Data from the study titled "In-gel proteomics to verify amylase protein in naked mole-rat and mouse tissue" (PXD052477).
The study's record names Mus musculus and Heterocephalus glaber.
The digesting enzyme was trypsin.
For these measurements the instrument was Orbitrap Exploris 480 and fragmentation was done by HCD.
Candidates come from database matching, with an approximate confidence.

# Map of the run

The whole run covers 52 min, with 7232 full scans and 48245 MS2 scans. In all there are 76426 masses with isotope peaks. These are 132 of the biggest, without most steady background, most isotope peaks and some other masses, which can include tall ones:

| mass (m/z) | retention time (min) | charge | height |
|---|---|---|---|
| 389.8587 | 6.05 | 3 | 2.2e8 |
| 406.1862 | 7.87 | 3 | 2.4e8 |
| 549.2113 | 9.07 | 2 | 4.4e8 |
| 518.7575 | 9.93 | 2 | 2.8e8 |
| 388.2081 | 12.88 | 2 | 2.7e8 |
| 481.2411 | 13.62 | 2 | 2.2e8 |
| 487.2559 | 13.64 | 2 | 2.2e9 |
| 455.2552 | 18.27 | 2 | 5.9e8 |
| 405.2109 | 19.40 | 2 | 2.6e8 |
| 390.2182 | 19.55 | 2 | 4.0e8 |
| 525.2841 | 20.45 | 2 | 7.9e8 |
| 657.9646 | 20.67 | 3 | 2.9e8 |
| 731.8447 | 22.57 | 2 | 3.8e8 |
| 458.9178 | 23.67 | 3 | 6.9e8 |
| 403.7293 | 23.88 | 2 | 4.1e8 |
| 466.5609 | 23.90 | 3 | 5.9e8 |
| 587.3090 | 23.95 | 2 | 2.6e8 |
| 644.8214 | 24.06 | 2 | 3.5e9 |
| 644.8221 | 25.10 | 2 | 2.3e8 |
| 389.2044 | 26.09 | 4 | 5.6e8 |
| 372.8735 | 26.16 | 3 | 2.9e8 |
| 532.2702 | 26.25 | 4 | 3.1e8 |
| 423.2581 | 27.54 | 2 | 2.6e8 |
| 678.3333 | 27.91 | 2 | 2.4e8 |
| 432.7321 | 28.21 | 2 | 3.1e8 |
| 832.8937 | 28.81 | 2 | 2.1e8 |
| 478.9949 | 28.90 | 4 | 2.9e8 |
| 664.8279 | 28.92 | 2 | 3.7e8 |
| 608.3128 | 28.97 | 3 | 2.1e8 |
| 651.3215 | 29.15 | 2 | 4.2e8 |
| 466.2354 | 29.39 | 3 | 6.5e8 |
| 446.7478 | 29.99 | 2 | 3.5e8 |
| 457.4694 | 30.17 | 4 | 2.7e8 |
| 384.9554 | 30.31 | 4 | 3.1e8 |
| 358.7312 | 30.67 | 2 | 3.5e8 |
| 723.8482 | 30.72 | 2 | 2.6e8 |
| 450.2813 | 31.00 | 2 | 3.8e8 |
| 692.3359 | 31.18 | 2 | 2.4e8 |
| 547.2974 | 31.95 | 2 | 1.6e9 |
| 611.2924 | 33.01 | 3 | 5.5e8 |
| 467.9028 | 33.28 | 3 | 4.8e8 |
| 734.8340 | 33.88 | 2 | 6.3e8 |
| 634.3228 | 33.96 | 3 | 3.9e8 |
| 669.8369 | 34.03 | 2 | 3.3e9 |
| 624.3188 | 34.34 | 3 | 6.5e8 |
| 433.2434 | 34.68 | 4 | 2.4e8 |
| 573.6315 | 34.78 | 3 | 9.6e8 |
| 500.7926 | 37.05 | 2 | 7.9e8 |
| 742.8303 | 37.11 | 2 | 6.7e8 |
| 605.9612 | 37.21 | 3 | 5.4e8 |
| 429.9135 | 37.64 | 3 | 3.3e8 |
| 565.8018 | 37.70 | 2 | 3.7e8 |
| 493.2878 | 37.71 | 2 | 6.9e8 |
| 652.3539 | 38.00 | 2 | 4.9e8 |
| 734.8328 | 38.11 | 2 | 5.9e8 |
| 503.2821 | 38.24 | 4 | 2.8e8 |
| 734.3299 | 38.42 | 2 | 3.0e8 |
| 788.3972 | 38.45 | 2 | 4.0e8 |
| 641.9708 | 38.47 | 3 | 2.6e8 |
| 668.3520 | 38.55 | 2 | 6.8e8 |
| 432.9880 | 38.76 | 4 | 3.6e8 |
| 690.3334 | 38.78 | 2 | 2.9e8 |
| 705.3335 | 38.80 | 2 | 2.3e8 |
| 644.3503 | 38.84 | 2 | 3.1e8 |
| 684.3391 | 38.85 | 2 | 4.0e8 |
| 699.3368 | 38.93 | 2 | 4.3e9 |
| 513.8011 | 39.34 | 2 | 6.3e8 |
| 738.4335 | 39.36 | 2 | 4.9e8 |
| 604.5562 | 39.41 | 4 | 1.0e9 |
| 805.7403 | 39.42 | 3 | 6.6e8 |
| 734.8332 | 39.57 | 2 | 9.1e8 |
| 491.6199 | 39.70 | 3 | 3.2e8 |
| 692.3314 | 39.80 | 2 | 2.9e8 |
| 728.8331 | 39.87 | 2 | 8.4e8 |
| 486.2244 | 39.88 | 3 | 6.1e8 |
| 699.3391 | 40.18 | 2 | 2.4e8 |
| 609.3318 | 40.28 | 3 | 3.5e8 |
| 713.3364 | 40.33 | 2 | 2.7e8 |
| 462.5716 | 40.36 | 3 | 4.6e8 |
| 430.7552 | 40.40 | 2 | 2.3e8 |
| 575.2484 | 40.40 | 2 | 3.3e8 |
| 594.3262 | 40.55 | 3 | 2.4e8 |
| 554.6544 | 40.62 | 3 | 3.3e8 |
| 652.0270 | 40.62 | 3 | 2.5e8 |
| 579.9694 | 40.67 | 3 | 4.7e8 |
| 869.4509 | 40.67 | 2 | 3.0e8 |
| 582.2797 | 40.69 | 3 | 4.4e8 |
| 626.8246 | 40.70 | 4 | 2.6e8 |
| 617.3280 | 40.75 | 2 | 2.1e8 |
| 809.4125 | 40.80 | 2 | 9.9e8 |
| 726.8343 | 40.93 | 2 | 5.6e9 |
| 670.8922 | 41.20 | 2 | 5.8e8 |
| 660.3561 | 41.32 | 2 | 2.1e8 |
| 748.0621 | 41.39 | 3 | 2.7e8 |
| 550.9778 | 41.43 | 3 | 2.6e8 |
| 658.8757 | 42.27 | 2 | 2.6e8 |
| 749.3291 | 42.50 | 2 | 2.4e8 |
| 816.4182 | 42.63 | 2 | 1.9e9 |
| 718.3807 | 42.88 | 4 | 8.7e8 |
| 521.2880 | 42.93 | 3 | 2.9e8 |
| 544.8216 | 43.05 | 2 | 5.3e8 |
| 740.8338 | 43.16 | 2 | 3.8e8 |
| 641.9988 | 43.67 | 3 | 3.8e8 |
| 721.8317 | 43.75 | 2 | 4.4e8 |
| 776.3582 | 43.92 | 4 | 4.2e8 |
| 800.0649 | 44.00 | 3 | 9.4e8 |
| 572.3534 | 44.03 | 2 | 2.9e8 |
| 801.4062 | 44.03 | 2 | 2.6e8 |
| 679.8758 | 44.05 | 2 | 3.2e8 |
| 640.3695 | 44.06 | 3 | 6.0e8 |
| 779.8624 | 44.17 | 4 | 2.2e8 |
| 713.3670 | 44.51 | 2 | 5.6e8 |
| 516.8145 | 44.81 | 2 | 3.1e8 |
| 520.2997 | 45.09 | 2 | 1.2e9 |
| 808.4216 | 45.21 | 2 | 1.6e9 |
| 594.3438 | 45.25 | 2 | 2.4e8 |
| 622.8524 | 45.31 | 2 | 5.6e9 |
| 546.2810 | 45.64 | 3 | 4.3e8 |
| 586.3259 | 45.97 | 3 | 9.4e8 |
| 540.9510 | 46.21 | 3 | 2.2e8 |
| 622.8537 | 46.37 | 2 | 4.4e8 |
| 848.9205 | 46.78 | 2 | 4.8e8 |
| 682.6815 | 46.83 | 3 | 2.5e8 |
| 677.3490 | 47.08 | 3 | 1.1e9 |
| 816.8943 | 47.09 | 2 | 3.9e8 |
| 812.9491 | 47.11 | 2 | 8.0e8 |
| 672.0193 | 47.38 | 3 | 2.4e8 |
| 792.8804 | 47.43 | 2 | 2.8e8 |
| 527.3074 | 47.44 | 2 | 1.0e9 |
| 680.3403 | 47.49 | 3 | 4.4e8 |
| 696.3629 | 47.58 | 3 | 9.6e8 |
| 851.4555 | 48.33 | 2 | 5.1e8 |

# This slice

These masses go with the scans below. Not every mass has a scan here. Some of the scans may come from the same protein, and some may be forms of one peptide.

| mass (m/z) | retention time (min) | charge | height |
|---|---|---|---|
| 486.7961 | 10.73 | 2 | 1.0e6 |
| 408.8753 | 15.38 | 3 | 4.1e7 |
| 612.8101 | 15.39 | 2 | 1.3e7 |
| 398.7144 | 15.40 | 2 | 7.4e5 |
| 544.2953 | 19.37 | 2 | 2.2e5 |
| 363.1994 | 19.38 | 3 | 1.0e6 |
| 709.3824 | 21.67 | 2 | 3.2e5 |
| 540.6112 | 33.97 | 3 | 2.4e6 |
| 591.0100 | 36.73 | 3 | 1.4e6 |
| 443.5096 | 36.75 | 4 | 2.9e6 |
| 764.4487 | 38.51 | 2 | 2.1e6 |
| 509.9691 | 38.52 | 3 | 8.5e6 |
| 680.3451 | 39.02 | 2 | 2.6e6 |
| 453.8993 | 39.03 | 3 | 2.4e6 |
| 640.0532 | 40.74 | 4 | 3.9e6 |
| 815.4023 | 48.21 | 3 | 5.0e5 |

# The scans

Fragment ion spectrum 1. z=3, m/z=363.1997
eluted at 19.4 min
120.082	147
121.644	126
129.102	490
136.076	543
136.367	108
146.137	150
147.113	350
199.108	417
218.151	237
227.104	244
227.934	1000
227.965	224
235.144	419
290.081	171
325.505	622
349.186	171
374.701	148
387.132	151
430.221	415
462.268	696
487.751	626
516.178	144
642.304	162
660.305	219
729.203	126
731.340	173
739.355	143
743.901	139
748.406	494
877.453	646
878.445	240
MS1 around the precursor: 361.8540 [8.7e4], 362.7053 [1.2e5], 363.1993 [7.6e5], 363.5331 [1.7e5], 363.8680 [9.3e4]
What each peak is:
y1-H2O 129.102
y1 147.113
y2 218.151
y8^3 325.505
y6^2 374.701
internal-PEC[Carbamidomethyl] 387.132
y7-H2O^2 430.221
y8^2 487.751
internal-PEC[Carbamidomethyl]E 516.178
b6-H2O 739.355
y6 748.406
y7 877.453
Peptide candidates:
* LPEC[Carbamidomethyl]EKLAK: secure, 99%
Protein: 26S proteasome non-ATPase regulatory subunit 12 (Psmd12, Q9D8W5, Mus musculus)

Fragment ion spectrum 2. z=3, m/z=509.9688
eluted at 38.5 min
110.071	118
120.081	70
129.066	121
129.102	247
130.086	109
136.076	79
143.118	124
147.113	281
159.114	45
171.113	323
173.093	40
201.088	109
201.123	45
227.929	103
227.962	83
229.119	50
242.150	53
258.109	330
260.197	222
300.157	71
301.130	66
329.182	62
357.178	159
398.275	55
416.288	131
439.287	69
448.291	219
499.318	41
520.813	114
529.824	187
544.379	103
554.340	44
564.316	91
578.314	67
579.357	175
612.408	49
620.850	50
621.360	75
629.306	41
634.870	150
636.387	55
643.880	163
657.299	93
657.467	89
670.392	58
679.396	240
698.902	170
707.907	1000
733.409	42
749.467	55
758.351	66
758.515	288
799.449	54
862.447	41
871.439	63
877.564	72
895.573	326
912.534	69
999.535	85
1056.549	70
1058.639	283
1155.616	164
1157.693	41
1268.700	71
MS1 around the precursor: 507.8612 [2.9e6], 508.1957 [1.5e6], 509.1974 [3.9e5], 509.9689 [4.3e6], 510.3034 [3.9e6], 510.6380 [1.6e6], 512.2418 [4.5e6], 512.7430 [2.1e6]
What each peak is:
immonium H 110.071
internal-GA 129.066
y1-H2O 129.102
y1-NH3 130.086
immonium Y 136.076
a2 143.118
y1 147.113
b2 171.113
internal-AE-CO 173.093
internal-AE 201.088
internal-EV-CO 201.123
internal-EV 229.119
b3 242.150
internal-GAE 258.109
y2 260.197
internal-AEV 300.157
internal-YH 301.130
internal-GAEV 357.178
y4-H2O 398.275
y4 416.288
y8-H2O^2 439.287
y8^2 448.291
y9-H2O^2 520.813
y9^2 529.824
y5 544.379
y10^2 579.357
y11-H2O^2 634.870
y11^2 643.880
y6 657.467
y12-H2O^2 670.392
y12^2 679.396
y13-H2O^2 698.902
y13^2 707.907
y7 758.515
b8 871.439
y8-H2O 877.564
y8 895.573
y9 1058.639
b12 1268.700
Peptide candidates:
* LGAEVYHTLKGVIK: secure, 99%
Protein: Gamma-enolase (Eno2, P17183, Mus musculus)

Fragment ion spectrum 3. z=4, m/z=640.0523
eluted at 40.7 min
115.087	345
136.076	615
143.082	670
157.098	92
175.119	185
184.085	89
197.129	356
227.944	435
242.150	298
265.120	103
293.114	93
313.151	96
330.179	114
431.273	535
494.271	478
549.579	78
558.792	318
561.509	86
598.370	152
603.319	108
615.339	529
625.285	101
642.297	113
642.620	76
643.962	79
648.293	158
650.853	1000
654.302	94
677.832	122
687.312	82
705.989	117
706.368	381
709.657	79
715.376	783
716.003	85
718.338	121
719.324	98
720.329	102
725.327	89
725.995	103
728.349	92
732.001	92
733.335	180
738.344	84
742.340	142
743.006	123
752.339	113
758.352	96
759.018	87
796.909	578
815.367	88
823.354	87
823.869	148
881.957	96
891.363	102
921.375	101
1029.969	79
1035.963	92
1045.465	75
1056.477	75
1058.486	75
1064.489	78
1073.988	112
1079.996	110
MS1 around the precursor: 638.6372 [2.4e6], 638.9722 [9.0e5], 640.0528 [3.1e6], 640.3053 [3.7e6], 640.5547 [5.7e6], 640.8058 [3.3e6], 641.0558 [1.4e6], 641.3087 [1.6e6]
What each peak is: none
Peptide candidates: none found

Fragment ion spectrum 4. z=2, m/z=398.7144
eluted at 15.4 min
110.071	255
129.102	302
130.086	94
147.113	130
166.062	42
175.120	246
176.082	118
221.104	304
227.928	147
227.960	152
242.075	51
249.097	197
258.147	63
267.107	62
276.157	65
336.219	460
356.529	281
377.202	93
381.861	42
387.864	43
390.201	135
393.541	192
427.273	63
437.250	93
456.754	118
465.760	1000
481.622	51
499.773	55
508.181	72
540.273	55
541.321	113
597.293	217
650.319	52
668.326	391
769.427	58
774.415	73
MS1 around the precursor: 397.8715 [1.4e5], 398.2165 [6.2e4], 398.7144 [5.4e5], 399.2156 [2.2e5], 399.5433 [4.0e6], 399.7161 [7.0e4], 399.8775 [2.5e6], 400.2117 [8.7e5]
What each peak is:
y1-H2O 129.102
y1-NH3 130.086
y1 147.113
y2-H2O 258.147
y2 276.157
y3 377.202
prec-NH3^2 390.201
y4 540.273
y5 597.293
b6 650.319
y6 668.326
Peptide candidates:
* KAGYTEK: secure, 99%
Protein: Gamma-enolase (Eno2, P17183, Mus musculus) (or a close relative)

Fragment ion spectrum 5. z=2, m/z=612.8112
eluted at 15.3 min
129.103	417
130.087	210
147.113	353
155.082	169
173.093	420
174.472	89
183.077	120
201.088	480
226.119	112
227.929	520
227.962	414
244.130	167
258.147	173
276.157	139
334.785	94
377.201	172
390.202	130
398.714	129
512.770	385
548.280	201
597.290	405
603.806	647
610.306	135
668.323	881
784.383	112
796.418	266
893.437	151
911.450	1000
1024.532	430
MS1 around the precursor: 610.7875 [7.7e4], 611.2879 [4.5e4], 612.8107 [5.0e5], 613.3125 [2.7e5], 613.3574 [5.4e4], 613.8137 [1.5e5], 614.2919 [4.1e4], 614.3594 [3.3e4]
Compared with scan 4, this peptide measures about 428.19 Da heavier. The two peak together, so the shorter may have broken off the longer in the ion source. The peaks in common include that scan's y1, y2, y3, y5 and y6.
What each peak is:
y1-H2O 129.103
y1-NH3 130.087
y1 147.113
a2 173.093
b2-H2O 183.077
b2 201.088
internal-DK 244.130
y2-H2O 258.147
y2 276.157
y3 377.201
y7-NH3^2 390.202
y7^2 398.714
y9^2 512.770
y10^2 548.280
y5 597.290
prec-H2O^2 603.806
y6 668.323
y7 796.418
y8-H2O 893.437
y8 911.450
y9 1024.532
Peptide candidates:
* EAIDKAGYTEK: secure, 99%
Protein: Gamma-enolase (Eno2, P17183, Mus musculus)

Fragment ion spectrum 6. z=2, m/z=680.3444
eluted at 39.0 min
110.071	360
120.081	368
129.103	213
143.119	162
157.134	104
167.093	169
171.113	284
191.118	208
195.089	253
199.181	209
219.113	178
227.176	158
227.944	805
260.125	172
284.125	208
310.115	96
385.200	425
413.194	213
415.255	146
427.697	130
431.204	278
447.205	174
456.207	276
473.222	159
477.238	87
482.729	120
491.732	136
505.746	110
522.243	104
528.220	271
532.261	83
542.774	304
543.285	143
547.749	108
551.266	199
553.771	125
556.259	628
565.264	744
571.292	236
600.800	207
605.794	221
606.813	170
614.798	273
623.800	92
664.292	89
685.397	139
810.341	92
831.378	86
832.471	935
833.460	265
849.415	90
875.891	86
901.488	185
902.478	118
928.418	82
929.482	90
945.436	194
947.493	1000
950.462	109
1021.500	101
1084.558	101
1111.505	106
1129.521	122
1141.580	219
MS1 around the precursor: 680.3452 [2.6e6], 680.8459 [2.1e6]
What each peak is:
immonium H 110.071
immonium F 120.081
internal-GH-CO 167.093
a2 191.118
internal-GH 195.089
b2 219.113
internal-GHN[Deamidated] 310.115
a4 385.200
b4 413.194
y4 415.255
b8^2 473.222
b5 528.220
y9^2 542.774
b10-H2O^2 556.259
b10^2 565.264
y10^2 571.292
b11-H2O^2 605.794
y11^2 606.813
b11^2 614.798
y6 685.397
y7 832.471
b8-NH3 928.418
y8-H2O 929.482
b8 945.436
y8 947.493
y9 1084.558
b10-H2O 1111.505
b10 1129.521
y10 1141.580
Peptide candidates:
* FAGHN[Deamidated]FRNPSVL: secure, 99%
Protein: Gamma-enolase (Eno2, P17183, Mus musculus)

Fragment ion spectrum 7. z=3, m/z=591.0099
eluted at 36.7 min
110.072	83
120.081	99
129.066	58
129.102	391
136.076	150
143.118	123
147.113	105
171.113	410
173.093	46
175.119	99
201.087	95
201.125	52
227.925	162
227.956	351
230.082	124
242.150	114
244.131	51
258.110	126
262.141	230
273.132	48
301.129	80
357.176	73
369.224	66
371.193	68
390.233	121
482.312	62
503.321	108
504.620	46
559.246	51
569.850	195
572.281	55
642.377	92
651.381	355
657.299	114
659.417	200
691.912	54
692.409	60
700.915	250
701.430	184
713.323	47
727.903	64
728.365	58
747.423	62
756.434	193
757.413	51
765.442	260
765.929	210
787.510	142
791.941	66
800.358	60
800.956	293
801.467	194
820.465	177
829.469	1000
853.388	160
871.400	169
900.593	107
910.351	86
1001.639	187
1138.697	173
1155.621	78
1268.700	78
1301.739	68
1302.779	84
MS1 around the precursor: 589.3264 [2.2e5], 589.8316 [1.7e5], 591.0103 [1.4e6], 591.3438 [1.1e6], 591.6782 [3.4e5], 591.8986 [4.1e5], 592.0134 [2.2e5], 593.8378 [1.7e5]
Against scan 2, this peptide measures about 243.12 Da heavier. Recurring here: that scan's b2, b3, b12 and y1. Shifted by that mass: that scan's y2 to 503.321 (y4 here), y4 to 659.417 (y6 here), y5 to 787.510 (y7 here), y6 to 900.593 (y8 here), y7 to 1001.639 (y9 here).
What each peak is:
immonium H 110.072
internal-GA 129.066
y1-H2O 129.102
immonium Y 136.076
a2 143.118
y1 147.113
b2 171.113
internal-AE-CO 173.093
internal-AE 201.087
b3 242.150
y2-H2O 244.131
internal-GAE 258.110
y2 262.141
internal-YH 301.129
internal-GAEV 357.176
b4 371.193
y3 390.233
y4 503.321
y10^2 569.850
y6-NH3 642.377
y11^2 651.381
y6 659.417
y12-H2O^2 691.912
y12-NH3^2 692.409
y12^2 700.915
y13-H2O^2 756.434
y13^2 765.442
y7 787.510
y14-H2O^2 791.941
y14^2 800.956
y15-H2O^2 820.465
y15^2 829.469
y8 900.593
y9 1001.639
y10 1138.697
b12 1268.700
y11 1301.739
Peptide candidates:
* LGAEVYHTLKGVIKDK: secure, 99%
Protein: Gamma-enolase (Eno2, P17183, Mus musculus)

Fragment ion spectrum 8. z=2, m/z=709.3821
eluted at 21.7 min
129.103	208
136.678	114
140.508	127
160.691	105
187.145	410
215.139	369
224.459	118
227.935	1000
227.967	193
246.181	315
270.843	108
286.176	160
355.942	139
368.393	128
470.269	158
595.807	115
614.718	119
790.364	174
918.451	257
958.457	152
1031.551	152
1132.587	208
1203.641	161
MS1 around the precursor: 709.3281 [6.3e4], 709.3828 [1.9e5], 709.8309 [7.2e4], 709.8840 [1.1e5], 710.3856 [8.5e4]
What each peak is:
y1-H2O 129.103
a2 187.145
b2 215.139
y2 246.181
b3 286.176
y7 790.364
y8 918.451
y9 1031.551
y10 1132.587
y11 1203.641
Peptide candidates:
* TLATIKEQN[Deamidated]GDVK: favoured, 80%
* TLATIKEQ[Deamidated]NGDVK: outside chance, 15%
Too few site-determining ions to place the modification firmly.
Protein: 26S proteasome non-ATPase regulatory subunit 12 (Psmd12, Q9D8W5, Mus musculus)

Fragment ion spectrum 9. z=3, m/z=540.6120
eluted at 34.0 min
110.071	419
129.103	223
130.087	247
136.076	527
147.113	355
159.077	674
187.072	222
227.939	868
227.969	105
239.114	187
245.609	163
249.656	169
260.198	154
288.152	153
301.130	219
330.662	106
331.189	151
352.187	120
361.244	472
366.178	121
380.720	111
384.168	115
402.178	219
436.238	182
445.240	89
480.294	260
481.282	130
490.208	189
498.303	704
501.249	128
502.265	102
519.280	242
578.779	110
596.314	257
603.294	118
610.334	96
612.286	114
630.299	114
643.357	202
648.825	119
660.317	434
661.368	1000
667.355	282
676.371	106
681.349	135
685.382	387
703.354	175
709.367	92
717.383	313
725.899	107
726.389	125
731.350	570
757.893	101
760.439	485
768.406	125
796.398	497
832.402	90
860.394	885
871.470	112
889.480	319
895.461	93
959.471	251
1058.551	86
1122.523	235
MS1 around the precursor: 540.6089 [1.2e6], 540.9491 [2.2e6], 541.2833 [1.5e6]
What each peak is:
immonium H 110.071
y1-H2O 129.103
y1-NH3 130.087
immonium Y 136.076
y1 147.113
a2 159.077
b2 187.072
internal-HT 239.114
b4^2 245.609
y4^2 249.656
y2 260.198
internal-YH 301.130
b6^2 330.662
y5^2 331.189
y3 361.244
b7^2 366.178
y6^2 380.720
internal-YHT-H2O 384.168
internal-YHT 402.178
y7-H2O^2 436.238
y7^2 445.240
y4-H2O 480.294
y4-NH3 481.282
b4 490.208
y4 498.303
internal-VYHT 501.249
prec-CH4SO^3 519.280
b6-CH4SO 596.314
b5 603.294
b11^2 630.299
y5-H2O 643.357
b6 660.317
y5 661.368
b7-CH4SO 667.355
y12-CH4SO^2 685.382
a7 703.354
y12^2 717.383
b7 731.350
y6 760.439
b8-CH4SO 796.398
a8 832.402
b8 860.394
y7-H2O 871.470
y7 889.480
b9-CH4SO 895.461
b9 959.471
b10 1122.523
Peptide candidates:
* DAM[Oxidation]RLGAEVYHTLK: secure, 99%
Protein: Gamma-enolase (Eno2, P17183, Mus musculus)

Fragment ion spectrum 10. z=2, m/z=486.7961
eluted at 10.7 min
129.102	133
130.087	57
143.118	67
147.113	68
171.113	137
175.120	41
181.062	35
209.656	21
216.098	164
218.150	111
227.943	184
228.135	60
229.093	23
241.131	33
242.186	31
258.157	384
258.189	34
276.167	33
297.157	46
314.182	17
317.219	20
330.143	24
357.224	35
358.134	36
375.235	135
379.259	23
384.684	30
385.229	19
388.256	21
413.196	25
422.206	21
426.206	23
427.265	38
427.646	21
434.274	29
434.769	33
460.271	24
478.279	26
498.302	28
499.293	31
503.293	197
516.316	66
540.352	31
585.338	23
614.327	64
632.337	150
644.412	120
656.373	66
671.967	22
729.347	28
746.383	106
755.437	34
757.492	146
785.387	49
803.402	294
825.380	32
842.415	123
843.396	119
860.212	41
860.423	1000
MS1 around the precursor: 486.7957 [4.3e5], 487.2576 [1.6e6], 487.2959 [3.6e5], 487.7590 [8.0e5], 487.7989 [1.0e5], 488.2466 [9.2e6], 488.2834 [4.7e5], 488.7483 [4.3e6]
What each peak is:
y1-H2O 129.102
y1-NH3 130.087
y1 147.113
b2 216.098
y2 218.150
y3 317.219
y4 388.256
y8-NH3^2 434.769
prec-NH3^2 478.279
y5-NH3 499.293
y5 516.316
b5 585.338
y6 644.412
b6 656.373
b7 755.437
y7 757.492
Peptide candidates:
* SQLKQAVAK: secure, 99%
Protein: 26S proteasome non-ATPase regulatory subunit 12 (Psmd12, Q9D8W5, Mus musculus)

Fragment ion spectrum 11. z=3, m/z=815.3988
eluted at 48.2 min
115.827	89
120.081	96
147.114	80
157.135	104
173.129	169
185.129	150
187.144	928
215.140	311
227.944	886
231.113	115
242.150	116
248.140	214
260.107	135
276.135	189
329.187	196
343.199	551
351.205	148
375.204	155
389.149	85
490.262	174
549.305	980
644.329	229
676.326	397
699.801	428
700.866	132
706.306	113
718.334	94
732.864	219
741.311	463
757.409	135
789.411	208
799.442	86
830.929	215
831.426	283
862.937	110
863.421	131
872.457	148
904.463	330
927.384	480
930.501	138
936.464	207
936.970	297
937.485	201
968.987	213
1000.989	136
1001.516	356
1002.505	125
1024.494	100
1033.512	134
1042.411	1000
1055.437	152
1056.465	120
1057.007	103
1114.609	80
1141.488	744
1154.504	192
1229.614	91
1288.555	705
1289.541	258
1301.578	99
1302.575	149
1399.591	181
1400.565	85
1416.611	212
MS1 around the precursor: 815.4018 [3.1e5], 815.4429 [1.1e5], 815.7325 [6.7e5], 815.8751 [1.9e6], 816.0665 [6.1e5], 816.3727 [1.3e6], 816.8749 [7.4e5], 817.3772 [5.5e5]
What each peak is:
immonium F 120.081
a2 157.135
b2 185.129
y12-CH4SO^2 644.329
y12^2 676.326
y13-CH4SO^2 700.866
y13^2 732.864
y14-CH4SO^2 757.409
y14^2 789.411
y15-CH4SO^2 830.929
y15-CH4SO^2 iso1 831.426
y15^2 862.937
y16-CH4SO^2 904.463
y16^2 936.464
y16^2 iso1 936.970
b17^2 968.987
y17^2 1000.989
Peptide candidates:
* LAMQEFM[Oxidation]ILPVGAESFRDAM[Oxidation]R: probable, 90%
Protein: Gamma-enolase (Eno2, P17183, Mus musculus)

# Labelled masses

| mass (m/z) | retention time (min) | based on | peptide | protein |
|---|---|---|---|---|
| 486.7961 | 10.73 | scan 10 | SQLKQAVAK | Psmd12 |
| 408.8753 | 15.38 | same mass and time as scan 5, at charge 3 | EAIDKAGYTEK | Eno2 |
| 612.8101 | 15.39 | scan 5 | EAIDKAGYTEK | Eno2 |
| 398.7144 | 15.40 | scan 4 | KAGYTEK | Eno2 (or a close relative) |
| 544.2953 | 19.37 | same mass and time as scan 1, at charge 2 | LPEC[Carbamidomethyl]EKLAK | Psmd12 |
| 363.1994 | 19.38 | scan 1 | LPEC[Carbamidomethyl]EKLAK | Psmd12 |
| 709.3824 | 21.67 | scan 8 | TLATIKEQN[Deamidated]GDVK (site uncertain) | Psmd12 |
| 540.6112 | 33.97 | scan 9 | DAM[Oxidation]RLGAEVYHTLK | Eno2 |
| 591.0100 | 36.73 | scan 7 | LGAEVYHTLKGVIKDK | Eno2 |
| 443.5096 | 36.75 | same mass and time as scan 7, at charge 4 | LGAEVYHTLKGVIKDK | Eno2 |
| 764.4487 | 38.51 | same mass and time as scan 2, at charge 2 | LGAEVYHTLKGVIK | Eno2 |
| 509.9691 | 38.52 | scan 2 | LGAEVYHTLKGVIK | Eno2 |
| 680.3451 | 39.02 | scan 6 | FAGHN[Deamidated]FRNPSVL | Eno2 |
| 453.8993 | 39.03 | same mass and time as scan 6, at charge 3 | FAGHN[Deamidated]FRNPSVL | Eno2 |
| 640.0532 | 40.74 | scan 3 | not assigned | - |
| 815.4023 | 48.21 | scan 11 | LAMQEFM[Oxidation]ILPVGAESFRDAM[Oxidation]R | Eno2 |

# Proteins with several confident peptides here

- Scans 1, 8 and 10: 3 peptides of 26S proteasome non-ATPase regulatory subunit 12 (Psmd12, Q9D8W5, Mus musculus). These scans cover residues 28-36, 95-103 and 148-160 of its 456 residues.
- Scans 2, 4, 5, 6, 7, 9 and 11: 7 peptides of Gamma-enolase (Eno2, P17183, Mus musculus). These scans cover residues 163-199, 229-239 and 423-434 of its 434 residues. 1 of the peptides could also come from a close relative.